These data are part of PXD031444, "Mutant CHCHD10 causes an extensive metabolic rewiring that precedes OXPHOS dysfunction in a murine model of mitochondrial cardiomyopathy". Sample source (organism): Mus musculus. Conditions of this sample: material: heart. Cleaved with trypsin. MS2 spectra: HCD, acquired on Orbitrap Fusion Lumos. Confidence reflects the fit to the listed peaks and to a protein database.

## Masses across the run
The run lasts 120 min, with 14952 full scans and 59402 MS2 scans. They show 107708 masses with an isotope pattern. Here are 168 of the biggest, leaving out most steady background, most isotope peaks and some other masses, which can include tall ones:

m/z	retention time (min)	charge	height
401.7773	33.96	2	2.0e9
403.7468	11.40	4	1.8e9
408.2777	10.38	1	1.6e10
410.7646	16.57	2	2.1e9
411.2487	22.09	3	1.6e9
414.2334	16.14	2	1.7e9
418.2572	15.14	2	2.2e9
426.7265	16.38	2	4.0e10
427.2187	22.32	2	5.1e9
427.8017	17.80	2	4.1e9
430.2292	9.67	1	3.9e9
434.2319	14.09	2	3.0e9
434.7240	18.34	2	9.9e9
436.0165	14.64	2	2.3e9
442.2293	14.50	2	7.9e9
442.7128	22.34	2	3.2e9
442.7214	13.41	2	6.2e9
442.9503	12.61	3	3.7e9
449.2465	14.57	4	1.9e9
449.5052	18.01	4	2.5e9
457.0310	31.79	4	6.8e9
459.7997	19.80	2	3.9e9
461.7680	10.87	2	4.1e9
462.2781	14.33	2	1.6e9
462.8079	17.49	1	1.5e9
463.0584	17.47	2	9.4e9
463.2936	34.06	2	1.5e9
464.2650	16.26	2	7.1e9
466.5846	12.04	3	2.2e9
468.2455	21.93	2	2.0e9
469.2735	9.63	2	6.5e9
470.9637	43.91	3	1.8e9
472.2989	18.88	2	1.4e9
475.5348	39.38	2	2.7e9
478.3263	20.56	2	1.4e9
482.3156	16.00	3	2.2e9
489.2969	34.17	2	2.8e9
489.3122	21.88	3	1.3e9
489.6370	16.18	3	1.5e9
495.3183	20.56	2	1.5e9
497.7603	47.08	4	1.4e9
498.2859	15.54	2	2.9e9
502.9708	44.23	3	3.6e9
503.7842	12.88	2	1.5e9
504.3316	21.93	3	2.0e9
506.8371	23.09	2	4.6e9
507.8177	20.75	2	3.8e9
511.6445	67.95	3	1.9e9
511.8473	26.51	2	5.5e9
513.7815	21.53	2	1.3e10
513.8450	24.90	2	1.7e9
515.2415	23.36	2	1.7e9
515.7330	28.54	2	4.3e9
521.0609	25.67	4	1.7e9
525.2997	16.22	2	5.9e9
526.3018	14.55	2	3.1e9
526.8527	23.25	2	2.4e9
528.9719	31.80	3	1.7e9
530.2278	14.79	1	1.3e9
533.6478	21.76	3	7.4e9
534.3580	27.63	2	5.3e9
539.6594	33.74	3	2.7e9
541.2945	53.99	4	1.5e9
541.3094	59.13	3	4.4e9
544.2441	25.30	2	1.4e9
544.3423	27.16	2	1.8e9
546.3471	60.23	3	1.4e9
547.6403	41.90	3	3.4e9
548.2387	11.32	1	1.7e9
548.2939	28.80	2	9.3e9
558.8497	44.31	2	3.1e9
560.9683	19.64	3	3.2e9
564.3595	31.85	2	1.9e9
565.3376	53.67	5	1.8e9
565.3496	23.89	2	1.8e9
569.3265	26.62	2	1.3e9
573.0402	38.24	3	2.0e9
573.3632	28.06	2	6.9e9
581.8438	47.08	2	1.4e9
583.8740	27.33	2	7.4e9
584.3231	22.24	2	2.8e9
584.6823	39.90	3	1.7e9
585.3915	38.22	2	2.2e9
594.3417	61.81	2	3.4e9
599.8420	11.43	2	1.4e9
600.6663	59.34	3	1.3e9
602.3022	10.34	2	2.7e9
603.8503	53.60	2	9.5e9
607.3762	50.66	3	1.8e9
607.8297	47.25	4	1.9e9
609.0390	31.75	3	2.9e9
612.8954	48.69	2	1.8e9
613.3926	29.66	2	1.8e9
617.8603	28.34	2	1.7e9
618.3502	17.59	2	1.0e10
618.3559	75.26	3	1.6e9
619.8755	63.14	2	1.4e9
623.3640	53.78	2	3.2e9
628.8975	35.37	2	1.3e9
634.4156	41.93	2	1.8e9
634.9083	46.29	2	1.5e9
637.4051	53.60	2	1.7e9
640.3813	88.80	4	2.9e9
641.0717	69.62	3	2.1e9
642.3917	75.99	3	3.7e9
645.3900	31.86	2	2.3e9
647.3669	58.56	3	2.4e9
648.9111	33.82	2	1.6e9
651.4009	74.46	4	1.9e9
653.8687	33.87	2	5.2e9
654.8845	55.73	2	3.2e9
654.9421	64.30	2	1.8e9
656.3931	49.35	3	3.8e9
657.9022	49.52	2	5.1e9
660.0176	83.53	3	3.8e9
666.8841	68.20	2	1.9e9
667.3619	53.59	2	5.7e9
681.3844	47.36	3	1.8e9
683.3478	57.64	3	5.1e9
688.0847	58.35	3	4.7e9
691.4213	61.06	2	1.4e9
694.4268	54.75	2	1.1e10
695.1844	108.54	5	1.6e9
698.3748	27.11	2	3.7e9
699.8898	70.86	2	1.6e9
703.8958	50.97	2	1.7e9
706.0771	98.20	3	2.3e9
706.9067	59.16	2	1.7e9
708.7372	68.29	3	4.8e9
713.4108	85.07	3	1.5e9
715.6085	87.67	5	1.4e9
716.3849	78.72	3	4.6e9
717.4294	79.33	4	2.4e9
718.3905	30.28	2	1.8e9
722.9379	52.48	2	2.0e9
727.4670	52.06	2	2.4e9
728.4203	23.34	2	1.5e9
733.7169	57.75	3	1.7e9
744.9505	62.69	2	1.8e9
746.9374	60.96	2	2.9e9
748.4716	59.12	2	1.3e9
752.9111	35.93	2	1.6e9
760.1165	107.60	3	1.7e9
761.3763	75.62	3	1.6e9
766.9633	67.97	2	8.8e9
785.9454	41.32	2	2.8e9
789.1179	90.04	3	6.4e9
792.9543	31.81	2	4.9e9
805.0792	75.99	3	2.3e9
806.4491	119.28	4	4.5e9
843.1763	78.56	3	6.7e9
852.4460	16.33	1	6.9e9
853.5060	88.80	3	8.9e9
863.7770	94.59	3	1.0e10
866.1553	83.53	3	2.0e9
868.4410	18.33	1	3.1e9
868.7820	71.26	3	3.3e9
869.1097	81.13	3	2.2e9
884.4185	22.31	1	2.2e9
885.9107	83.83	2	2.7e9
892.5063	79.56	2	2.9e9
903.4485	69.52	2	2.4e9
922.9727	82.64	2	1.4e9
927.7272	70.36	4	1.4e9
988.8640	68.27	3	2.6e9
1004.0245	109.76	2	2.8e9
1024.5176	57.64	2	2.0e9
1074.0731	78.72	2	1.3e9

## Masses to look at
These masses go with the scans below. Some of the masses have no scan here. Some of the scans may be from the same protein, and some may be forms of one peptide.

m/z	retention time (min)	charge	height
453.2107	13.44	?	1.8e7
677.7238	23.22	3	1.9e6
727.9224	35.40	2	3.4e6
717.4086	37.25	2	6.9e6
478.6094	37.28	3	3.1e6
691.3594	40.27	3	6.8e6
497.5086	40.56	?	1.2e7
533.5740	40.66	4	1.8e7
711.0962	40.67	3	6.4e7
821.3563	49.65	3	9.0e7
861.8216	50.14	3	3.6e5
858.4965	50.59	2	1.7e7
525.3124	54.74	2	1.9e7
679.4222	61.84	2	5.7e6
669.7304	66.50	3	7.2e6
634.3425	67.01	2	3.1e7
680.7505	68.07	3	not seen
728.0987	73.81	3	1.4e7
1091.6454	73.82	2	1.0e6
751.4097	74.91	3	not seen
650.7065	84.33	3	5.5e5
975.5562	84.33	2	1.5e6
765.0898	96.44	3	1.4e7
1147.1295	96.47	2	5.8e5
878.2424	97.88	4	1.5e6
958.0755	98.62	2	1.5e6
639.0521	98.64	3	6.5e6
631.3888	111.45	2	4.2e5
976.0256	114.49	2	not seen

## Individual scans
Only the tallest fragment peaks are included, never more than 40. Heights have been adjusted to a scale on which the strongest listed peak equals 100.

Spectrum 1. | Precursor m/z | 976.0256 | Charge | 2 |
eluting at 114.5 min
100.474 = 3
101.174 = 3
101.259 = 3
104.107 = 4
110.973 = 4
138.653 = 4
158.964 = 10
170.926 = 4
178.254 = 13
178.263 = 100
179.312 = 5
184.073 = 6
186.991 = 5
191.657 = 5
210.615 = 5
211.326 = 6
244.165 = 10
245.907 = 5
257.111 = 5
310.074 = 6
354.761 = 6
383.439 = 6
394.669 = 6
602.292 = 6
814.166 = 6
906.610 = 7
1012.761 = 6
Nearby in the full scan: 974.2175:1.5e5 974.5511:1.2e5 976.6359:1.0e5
Best hit: no reliable match

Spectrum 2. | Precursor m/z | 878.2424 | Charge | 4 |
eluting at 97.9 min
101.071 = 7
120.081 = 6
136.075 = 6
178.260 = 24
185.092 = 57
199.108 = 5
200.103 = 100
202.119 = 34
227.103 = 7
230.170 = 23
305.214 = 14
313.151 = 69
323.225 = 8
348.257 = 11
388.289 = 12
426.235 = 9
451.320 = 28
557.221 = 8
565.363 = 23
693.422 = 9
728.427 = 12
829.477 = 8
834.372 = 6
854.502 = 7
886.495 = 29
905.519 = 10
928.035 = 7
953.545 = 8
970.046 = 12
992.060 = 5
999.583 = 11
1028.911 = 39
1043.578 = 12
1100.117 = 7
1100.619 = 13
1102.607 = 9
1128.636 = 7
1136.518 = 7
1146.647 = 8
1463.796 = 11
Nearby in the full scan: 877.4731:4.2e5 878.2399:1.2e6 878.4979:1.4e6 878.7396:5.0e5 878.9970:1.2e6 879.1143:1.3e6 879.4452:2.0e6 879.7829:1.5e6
Best hit: (ac)-AAQIPESDQIK(tmtpro)QFK(tmtpro)EFLGTYNK(tmtpro), probability 0.99
Ion assignments:
101.071: Q immonium
120.081: F immonium
136.075: Y immonium
185.092: b2
199.108: int(PE-CO)
200.103: int(AQ)
227.103: int(PE)
305.214: tag ion
313.151: b3
426.235: b4
451.320: y1
557.221: int(PESDQ)
565.363: y2
728.427: y3
829.477: y4
854.502: y9 2+
886.495: y5
928.035: y10 2+
953.545: y16 3+
992.060: y11 2+
999.583: y6
1028.911: y18 3+
1128.636: y7-H2O
1146.647: y7

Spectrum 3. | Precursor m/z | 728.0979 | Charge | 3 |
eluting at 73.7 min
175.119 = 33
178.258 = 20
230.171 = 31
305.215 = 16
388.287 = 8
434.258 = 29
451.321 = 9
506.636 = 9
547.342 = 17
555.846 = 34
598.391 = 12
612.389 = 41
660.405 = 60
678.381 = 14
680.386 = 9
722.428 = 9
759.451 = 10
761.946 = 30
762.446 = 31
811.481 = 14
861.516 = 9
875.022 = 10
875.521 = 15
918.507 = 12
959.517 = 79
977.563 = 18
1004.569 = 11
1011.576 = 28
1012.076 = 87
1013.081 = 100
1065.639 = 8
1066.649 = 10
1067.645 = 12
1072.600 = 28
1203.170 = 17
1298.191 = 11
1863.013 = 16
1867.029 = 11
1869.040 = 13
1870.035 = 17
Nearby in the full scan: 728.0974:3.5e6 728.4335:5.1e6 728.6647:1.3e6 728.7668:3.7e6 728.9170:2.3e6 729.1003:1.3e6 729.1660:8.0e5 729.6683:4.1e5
Best hit: (tmtpro)-ELMK(tmtpro)LPSDVVTSVR, probability 0.99
Ion assignments:
175.119: y1
305.215: tag ion
434.258: b1
547.342: b2
555.846: b4 2+
612.389: b5 2+
660.405: y6
678.381: b3
722.428: parent-NH3 3+
761.946: b8 2+
762.446: b8 2+ M+1
811.481: b9 2+
875.022: y13 2+
875.521: y13 2+ M+1
959.517: y9
1072.600: y10

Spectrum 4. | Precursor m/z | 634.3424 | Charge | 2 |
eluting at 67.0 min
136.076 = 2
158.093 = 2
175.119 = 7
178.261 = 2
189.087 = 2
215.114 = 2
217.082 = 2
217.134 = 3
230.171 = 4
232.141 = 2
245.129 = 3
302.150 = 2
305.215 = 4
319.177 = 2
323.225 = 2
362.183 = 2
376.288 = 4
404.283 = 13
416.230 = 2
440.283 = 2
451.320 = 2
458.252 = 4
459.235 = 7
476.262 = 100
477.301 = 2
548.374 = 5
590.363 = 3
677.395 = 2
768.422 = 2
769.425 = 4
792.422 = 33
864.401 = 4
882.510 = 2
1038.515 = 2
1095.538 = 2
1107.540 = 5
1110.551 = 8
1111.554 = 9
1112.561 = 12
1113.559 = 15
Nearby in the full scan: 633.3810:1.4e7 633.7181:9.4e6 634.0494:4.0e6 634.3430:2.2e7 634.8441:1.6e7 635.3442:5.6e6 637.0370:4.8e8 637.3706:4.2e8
Best hit: (tmtpro)-VWSDPFGR, probability 0.99
Ion assignments:
158.093: y1-NH3
175.119: y1
215.114: y2-NH3
217.134: int(PF-CO)
232.141: y2
245.129: int(PF)
302.150: int(PFG)
305.215: tag ion
362.183: y3-NH3
376.288: a1
404.283: b1
458.252: y4-H2O
459.235: y4-NH3
476.262: y4
590.363: b2
677.395: b3
792.422: b4
864.401: y7

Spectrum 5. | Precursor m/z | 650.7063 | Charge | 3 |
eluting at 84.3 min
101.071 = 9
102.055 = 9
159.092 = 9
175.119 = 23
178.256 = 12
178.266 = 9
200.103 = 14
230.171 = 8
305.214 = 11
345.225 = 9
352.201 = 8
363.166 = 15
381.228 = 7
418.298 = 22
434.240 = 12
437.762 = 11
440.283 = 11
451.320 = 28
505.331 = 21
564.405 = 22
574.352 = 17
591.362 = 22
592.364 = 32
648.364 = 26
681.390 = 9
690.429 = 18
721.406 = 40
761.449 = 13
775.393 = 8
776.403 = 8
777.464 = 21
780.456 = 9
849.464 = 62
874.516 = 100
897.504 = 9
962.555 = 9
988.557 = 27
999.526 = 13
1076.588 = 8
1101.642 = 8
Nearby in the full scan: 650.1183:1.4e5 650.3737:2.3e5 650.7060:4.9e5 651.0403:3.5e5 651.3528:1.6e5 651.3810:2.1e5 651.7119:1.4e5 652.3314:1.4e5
Best hit: (tmtpro)-LSSEQLNPSVFVGLR, probability 0.99
Ion assignments:
101.071: Q immonium
102.055: E immonium
175.119: y1
305.214: tag ion
345.225: y3
418.298: b1
437.762: y8 2+
505.331: b2
574.352: b3-H2O
591.362: y5
592.364: b3
690.429: y6
721.406: b4
777.464: y7
849.464: b5
874.516: y8
962.555: b6
988.557: y9
1076.588: b7
1101.642: y10

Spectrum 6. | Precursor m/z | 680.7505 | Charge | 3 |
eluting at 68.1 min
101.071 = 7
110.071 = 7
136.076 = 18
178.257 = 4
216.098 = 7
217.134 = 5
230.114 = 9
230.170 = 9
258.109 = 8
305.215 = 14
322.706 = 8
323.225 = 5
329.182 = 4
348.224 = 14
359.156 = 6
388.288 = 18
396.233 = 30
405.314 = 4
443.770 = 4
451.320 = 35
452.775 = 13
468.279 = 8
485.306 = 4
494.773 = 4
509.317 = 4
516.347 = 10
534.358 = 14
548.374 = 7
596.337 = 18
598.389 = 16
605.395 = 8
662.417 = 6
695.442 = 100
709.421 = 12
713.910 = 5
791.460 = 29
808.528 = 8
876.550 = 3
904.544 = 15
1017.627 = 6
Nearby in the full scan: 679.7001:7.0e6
Best hit: K(tmtpro)TQEILSQLPFK(tmtpro), probability 0.95
Ion assignments:
101.071: Q immonium
216.098: int(SQ)
230.114: int(TQ)
258.109: int(QE)
305.215: tag ion
322.706: b3-H2O 2+
329.182: int(LSQ)
348.224: y3 2+
359.156: int(TQE)
396.233: b4 2+
405.314: a1
443.770: b5-H2O 2+
451.320: y1
452.775: b5 2+
509.317: b6 2+
516.347: b2-H2O
534.358: b2
598.389: y2
662.417: b3
695.442: y3
791.460: b4
808.528: y4
876.550: a5
904.544: b5
1017.627: b6

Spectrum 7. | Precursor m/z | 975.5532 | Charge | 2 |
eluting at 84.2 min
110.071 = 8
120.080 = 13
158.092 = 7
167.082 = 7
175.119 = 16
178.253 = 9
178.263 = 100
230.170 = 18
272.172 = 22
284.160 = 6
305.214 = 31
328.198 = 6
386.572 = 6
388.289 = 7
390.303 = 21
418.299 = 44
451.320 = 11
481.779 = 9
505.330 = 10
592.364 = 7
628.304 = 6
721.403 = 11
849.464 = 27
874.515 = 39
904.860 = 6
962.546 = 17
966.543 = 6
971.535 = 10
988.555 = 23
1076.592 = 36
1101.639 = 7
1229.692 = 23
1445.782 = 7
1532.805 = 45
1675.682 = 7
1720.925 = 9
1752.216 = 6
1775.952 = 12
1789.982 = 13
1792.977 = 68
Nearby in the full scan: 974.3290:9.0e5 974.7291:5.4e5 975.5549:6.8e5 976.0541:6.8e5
Same neutral mass as scan 5, at another charge and at about the same time. Recurring here: scan 5's b4, b5, b6, b7, y1, y8, y9 and y10.
Best hit: (tmtpro)-LSSEQLNPSVFVGLR, probability 0.99
Ion assignments:
120.080: F immonium
158.092: y1-NH3
175.119: y1
284.160: int(PSV)
305.214: tag ion
328.198: y3-NH3
390.303: a1
418.299: b1
505.330: b2
592.364: b3
721.403: b4
849.464: b5
874.515: y8
962.546: b6
966.543: parent-H2O 2+
971.535: y9-NH3
988.555: y9
1076.592: b7
1101.639: y10
1229.692: y11
1445.782: y13
1532.805: y14

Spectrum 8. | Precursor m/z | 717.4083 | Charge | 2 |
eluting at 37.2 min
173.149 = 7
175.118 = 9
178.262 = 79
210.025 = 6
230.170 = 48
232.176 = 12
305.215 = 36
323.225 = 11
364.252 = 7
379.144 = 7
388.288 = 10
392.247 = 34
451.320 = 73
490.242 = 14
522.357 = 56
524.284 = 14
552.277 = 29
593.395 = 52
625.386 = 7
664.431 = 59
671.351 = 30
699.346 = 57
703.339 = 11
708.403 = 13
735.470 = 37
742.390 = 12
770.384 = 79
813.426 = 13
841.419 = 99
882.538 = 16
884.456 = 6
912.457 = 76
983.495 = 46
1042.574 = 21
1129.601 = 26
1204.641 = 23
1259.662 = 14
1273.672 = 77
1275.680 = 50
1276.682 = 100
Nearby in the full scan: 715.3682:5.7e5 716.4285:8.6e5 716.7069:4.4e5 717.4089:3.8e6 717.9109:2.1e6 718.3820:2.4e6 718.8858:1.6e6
Best hit: (tmtpro)-SC(cam)FAAAAK(tmtpro), probability 0.99
Ion assignments:
305.215: tag ion
364.252: a1
379.144: int(C(cam)FA)
392.247: b1
451.320: y1
522.357: y2
524.284: a2
552.277: b2
593.395: y3
664.431: y4
671.351: a3
699.346: b3
708.403: parent-H2O 2+
735.470: y5
742.390: a4
770.384: b4
813.426: a5
841.419: b5
882.538: y6
912.457: b6
983.495: b7
1042.574: y7

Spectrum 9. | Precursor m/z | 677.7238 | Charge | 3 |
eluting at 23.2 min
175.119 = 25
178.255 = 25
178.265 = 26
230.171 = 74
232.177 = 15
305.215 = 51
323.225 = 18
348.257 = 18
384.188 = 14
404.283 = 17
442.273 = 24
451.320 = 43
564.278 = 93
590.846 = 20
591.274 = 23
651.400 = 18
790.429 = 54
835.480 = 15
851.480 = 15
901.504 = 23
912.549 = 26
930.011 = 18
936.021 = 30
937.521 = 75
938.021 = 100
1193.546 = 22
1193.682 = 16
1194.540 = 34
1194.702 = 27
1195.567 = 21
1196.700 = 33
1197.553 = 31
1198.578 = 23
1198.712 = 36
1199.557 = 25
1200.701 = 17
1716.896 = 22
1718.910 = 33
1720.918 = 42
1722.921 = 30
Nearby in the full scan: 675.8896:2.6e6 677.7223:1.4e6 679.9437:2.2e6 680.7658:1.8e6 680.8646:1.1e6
Best hit: (tmtpro)-GEEGAK(tmtpro)AEAEK(tmtpro), probability 0.90
Ion assignments:
305.215: tag ion
451.320: y1
590.846: b6 2+
651.400: y3
851.480: y5

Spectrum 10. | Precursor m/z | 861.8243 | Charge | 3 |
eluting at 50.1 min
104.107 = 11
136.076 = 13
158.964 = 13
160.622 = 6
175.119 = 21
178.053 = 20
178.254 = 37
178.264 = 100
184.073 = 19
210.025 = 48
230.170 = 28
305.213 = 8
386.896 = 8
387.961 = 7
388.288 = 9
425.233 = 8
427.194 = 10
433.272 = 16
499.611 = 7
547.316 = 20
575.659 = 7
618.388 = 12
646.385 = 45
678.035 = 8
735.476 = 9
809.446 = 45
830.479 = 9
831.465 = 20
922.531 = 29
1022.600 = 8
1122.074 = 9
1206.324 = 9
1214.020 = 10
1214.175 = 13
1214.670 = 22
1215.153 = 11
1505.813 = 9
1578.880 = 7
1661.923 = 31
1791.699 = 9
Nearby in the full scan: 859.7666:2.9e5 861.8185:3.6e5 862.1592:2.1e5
Best hit: (tmtpro)-QNVYIPGSNATLTNAAGK(tmtpro)R, probability 0.90
Ion assignments:
136.076: Y immonium
175.119: y1
305.213: tag ion
427.194: int(PGSNA)
433.272: b1
547.316: b2
618.388: a3
646.385: b3
735.476: y4
809.446: b4
831.465: y14 2+
922.531: b5
1661.923: y14

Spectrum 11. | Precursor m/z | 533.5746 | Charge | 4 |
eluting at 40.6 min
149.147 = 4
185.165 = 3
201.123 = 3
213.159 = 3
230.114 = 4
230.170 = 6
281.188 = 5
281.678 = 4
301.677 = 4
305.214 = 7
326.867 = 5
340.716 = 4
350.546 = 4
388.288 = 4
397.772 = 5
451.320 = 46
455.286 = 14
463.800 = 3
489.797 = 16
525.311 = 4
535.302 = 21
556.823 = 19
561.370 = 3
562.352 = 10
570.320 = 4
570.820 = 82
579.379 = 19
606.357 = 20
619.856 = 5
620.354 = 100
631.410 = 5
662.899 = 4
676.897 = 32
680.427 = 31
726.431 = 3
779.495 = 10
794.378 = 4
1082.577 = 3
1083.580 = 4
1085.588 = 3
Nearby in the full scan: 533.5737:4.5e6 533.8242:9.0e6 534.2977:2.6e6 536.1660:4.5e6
Best hit: (tmtpro)-GK(tmtpro)DC(cam)AVIVTQK(tmtpro), probability 0.99
Ion assignments:
185.165: int(VI-CO)
201.123: int(VT)
213.159: int(VI)
230.114: int(TQ)
281.678: y2-NH3 2+
305.214: tag ion
340.716: y3 2+
397.772: b2 2+
451.320: y1
455.286: b3 2+
535.302: b4 2+
561.370: y2-H2O
562.352: y2-NH3
570.820: b5 2+
579.379: y2
620.354: b6 2+
676.897: b7 2+
680.427: y3
726.431: b8 2+
779.495: y4

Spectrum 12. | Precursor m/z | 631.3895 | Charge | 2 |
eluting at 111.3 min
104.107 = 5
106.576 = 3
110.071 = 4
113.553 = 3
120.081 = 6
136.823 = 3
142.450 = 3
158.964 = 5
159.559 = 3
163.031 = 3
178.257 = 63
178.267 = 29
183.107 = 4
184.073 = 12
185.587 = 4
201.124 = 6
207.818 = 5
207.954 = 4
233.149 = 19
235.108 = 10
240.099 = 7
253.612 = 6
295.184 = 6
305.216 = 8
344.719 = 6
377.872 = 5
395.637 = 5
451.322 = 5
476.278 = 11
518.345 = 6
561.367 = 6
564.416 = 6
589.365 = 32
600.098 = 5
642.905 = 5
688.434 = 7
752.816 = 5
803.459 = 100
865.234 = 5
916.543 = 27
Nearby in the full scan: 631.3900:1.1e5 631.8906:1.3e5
Best hit: (tmtpro)-GNLVDLITL, probability 0.99
Ion assignments:
233.149: y2
305.216: tag ion
476.278: b2
561.367: a3
589.365: b3
688.434: b4
803.459: b5
916.543: b6

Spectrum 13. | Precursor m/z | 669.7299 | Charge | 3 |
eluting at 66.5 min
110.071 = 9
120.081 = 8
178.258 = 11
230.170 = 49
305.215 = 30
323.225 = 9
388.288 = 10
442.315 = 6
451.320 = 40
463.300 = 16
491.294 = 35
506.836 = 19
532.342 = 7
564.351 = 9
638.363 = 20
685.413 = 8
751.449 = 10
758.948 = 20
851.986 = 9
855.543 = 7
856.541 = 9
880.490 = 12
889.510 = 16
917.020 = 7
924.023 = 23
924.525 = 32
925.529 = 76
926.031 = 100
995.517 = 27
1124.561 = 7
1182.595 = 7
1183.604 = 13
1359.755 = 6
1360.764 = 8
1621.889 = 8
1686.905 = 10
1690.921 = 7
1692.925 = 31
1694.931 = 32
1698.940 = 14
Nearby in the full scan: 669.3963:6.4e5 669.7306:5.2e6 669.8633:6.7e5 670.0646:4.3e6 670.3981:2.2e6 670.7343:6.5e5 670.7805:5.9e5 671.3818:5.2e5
Best hit: (tmtpro)-WFLEDEK(tmtpro)K(tmtpro), probability 0.99
Ion assignments:
120.081: F immonium
305.215: tag ion
442.315: y2 2+
451.320: y1
463.300: a1
491.294: b1
506.836: y3 2+
564.351: y4 2+
638.363: b2
685.413: y6 2+
751.449: b3
758.948: y7 2+
880.490: b4
995.517: b5
1124.561: b6

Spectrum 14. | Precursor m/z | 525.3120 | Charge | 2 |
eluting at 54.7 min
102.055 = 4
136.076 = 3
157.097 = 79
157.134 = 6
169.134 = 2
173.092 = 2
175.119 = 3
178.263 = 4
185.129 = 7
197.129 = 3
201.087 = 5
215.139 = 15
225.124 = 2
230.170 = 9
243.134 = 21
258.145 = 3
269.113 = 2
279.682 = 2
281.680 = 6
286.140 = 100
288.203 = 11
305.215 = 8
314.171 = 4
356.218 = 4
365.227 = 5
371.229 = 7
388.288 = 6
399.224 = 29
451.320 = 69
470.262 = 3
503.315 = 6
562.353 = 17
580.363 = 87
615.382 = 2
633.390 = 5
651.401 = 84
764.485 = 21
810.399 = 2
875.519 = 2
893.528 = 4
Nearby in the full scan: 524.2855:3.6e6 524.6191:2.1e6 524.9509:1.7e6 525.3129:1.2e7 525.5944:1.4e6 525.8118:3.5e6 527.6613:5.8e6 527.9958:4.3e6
Best hit: unidentified

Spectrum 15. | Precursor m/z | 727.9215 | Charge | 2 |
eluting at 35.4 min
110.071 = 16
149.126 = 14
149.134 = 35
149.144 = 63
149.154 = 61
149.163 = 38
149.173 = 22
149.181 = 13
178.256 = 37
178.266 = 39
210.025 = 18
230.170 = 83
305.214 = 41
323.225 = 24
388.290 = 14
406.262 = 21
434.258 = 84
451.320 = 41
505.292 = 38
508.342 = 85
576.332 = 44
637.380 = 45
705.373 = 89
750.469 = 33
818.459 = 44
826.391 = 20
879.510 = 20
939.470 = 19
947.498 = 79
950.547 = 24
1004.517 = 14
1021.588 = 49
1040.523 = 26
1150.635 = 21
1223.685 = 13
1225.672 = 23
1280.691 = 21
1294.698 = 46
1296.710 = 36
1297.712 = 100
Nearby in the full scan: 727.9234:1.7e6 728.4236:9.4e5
Best hit: (tmtpro)-EAAELEGK(tmtpro), probability 0.99
Ion assignments:
305.214: tag ion
406.262: a1
434.258: b1
451.320: y1
505.292: b2
508.342: y2
576.332: b3
637.380: y3
705.373: b4
750.469: y4
818.459: b5
879.510: y5
947.498: b6
950.547: y6
1004.517: b7
1021.588: y7

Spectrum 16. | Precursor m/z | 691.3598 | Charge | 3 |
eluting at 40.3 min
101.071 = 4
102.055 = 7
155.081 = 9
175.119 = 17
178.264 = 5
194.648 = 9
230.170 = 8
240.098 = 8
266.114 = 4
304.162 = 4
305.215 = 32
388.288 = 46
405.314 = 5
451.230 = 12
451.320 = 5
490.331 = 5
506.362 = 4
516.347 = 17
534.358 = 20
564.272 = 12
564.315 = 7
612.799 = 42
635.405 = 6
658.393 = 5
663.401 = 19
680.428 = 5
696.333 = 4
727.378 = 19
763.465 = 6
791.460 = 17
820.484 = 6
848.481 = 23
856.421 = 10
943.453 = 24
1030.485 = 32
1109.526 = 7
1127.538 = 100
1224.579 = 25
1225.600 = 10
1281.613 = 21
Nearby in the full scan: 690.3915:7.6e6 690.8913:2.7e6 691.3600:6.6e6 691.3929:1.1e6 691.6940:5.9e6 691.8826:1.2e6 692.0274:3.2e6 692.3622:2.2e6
Best hit: K(tmtpro)TEQGPPSSEYIFER, probability 0.95
Ion assignments:
101.071: Q immonium
102.055: E immonium
155.081: int(GP)
175.119: y1
304.162: y2
305.215: tag ion
405.314: a1
451.230: y3
506.362: a2
516.347: b2-H2O
534.358: b2
564.272: y9 2+
564.315: y4
612.799: y10 2+
635.405: a3
663.401: b3
696.333: y12-H2O 2+
727.378: y5
763.465: a4
791.460: b4
820.484: a5
848.481: b5
856.421: y6
943.453: y7
1030.485: y8
1109.526: y9-H2O
1127.538: y9
1281.613: y11

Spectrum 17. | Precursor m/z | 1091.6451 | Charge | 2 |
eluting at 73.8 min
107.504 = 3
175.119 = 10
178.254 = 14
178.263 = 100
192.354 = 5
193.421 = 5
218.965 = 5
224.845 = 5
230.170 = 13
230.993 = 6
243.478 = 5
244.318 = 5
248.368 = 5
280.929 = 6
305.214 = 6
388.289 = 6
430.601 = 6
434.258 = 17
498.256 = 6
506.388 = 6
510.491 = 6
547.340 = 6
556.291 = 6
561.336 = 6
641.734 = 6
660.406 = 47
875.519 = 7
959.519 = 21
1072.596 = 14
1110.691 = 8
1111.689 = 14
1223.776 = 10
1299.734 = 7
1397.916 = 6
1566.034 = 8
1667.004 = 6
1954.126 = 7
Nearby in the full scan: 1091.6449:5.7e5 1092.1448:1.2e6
The same neutral mass as scan 3, at another charge and at about the same time. The peaks in common include scan 3's b1, b2, y1, y6, y9 and y10.
Best hit: (tmtpro)-ELMK(tmtpro)LPSDVVTSVR, probability 0.99
Ion assignments:
175.119: y1
305.214: tag ion
434.258: b1
498.256: int(PSDVV)
547.340: b2
561.336: y5
660.406: y6
959.519: y9
1072.596: y10
1110.691: b4
1223.776: b5

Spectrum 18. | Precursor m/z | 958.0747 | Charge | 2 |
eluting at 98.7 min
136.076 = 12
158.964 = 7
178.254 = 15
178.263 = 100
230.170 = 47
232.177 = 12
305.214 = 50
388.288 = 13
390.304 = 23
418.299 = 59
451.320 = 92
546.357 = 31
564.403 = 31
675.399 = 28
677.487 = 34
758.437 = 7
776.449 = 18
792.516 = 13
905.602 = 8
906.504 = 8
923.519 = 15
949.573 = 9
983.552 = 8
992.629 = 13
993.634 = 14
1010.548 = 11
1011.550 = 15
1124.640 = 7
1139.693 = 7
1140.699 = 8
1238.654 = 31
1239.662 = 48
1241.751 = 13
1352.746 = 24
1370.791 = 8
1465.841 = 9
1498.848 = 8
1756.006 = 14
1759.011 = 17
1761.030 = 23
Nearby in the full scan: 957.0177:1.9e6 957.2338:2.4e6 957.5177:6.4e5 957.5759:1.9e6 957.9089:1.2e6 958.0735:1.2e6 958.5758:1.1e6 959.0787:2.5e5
Best hit: (tmtpro)-LQETFSLDLLK(tmtpro), probability 0.99
Ion assignments:
305.214: tag ion
390.304: a1
418.299: b1
451.320: y1
546.357: b2
564.403: y2
675.399: b3
677.487: y3
758.437: b4-H2O
776.449: b4
792.516: y4
905.602: y5
923.519: b5
992.629: y6
993.634: y6 M+1
1010.548: b6
1139.693: y7
1140.699: y7 M+1
1238.654: b8

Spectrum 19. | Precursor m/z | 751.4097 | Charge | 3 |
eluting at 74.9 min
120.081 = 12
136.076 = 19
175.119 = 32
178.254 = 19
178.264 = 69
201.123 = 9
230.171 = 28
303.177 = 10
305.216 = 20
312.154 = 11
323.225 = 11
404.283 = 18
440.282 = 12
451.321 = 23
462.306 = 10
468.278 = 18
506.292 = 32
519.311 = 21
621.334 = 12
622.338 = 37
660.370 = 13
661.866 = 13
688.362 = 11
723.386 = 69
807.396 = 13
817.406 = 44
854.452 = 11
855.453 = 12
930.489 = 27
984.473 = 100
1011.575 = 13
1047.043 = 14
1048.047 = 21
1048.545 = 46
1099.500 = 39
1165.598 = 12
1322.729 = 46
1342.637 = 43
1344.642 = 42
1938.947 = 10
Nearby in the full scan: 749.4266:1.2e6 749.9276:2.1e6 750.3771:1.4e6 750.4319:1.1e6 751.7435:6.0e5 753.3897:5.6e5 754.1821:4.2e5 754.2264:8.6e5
Best hit: (tmtpro)-YGYEIPVDMLC(cam)K(tmtpro)R, probability 0.99
Ion assignments:
136.076: Y immonium
175.119: y1
305.216: tag ion
312.154: int(PVD)
440.282: a1
468.278: b1
506.292: y5 2+
660.370: a3
661.866: y8 2+
688.362: b3
817.406: b4
855.453: y11-H2O 2+
930.489: b5
1011.575: y5
1322.729: y8

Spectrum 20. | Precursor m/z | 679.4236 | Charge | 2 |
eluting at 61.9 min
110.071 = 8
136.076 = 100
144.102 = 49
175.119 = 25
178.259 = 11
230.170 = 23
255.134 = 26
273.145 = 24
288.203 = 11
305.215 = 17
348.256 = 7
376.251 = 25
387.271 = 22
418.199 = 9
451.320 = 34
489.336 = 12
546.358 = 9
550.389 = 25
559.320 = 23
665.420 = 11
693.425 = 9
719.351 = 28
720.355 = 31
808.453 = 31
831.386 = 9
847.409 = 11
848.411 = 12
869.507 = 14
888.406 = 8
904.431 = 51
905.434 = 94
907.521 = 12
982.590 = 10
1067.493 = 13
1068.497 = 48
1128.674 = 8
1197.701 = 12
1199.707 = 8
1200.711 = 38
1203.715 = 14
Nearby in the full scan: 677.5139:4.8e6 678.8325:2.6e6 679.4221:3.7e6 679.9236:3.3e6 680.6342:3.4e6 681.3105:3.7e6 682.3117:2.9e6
Best hit: (tmtpro)-ALGFDVK(tmtpro), probability 0.99
Ion assignments:
305.215: tag ion
348.256: a1
376.251: b1
451.320: y1
489.336: b2
546.358: b3
550.389: y2
665.420: y3
693.425: b4
808.453: b5
869.507: y5
907.521: b6
982.590: y6

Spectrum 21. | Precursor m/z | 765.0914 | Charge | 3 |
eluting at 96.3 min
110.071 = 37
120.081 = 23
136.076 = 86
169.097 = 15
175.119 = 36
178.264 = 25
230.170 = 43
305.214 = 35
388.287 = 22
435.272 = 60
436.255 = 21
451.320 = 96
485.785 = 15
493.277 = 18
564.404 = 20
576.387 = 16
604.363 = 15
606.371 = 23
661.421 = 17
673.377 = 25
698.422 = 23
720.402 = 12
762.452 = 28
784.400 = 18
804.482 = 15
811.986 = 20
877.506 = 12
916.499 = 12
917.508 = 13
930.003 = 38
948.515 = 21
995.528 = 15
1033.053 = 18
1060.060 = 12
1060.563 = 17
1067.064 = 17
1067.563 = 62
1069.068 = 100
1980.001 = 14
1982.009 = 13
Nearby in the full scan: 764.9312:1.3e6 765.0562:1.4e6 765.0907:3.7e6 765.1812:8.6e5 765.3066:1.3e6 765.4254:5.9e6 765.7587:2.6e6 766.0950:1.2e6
Best hit: (tmtpro)-MGIGGLDK(tmtpro)EFSDIFR, probability 0.99
Ion assignments:
120.081: F immonium
175.119: y1
305.214: tag ion
435.272: y3
436.255: b1
493.277: b2
661.421: int(LDK(tmtpro))
673.377: y8 2+
720.402: b5
784.400: y6
930.003: b12 2+
948.515: b7

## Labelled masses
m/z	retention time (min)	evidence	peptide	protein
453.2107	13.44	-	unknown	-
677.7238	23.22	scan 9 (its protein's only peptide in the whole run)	(tmtpro)-GEEGAK(tmtpro)AEAEK(tmtpro)	Mt3 (rests on one peptide)
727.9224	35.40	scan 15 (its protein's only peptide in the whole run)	(tmtpro)-EAAELEGK(tmtpro)	Acin1 (rests on one peptide)
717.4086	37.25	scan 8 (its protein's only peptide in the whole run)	(tmtpro)-SC(cam)FAAAAK(tmtpro)	Ndufaf8 (rests on one peptide)
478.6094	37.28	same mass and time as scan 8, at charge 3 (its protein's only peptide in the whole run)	(tmtpro)-SC(cam)FAAAAK(tmtpro)	Ndufaf8 (rests on one peptide)
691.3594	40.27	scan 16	K(tmtpro)TEQGPPSSEYIFER	Oat
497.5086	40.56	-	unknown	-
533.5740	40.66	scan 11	(tmtpro)-GK(tmtpro)DC(cam)AVIVTQK(tmtpro)	Psma6
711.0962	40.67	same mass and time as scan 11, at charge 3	(tmtpro)-GK(tmtpro)DC(cam)AVIVTQK(tmtpro)	Psma6
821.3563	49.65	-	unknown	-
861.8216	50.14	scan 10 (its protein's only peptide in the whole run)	(tmtpro)-QNVYIPGSNATLTNAAGK(tmtpro)R	Pcdhga4 (rests on one peptide)
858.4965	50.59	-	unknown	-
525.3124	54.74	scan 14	unknown	-
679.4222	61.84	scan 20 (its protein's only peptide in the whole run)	(tmtpro)-ALGFDVK(tmtpro)	Cetn3 (rests on one peptide)
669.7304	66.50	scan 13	(tmtpro)-WFLEDEK(tmtpro)K(tmtpro)	Tcn2
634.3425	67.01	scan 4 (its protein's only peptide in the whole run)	(tmtpro)-VWSDPFGR	Smim20 (rests on one peptide)
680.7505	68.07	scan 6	K(tmtpro)TQEILSQLPFK(tmtpro)	Glrx
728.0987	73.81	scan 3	(tmtpro)-ELMK(tmtpro)LPSDVVTSVR	Oat
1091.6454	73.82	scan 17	(tmtpro)-ELMK(tmtpro)LPSDVVTSVR	Oat
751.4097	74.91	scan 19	(tmtpro)-YGYEIPVDMLC(cam)K(tmtpro)R	Psma6
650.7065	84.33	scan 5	(tmtpro)-LSSEQLNPSVFVGLR	Tcn2
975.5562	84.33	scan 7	(tmtpro)-LSSEQLNPSVFVGLR	Tcn2
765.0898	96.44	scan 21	(tmtpro)-MGIGGLDK(tmtpro)EFSDIFR	Nsf
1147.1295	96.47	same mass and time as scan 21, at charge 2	(tmtpro)-MGIGGLDK(tmtpro)EFSDIFR	Nsf
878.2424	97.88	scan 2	(ac)-AAQIPESDQIK(tmtpro)QFK(tmtpro)EFLGTYNK(tmtpro)	Timm9
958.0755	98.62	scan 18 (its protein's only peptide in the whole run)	(tmtpro)-LQETFSLDLLK(tmtpro)	Mrpl44 (rests on one peptide)
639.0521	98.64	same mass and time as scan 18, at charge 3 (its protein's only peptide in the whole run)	(tmtpro)-LQETFSLDLLK(tmtpro)	Mrpl44 (rests on one peptide)
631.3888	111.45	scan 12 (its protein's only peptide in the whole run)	(tmtpro)-GNLVDLITL	Mkln1 (rests on one peptide)
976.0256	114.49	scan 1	unknown	-

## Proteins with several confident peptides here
- Scans 3, 16 and 17: 2 peptides of Ornithine aminotransferase, mitochondrial (Oat, P29758). These scans cover residues 32-46 and 359-372 of its 439 residues.
- Scans 5, 7 and 13: 2 peptides of Transcobalamin-2 (Tcn2, O88968). These scans cover residues 45-59 and 133-140 of its 430 residues.
- Scans 11 and 19: 2 peptides of Proteasome subunit alpha type-6 (Psma6, Q9QUM9). These scans cover residues 44-54 and 105-117 of its 246 residues.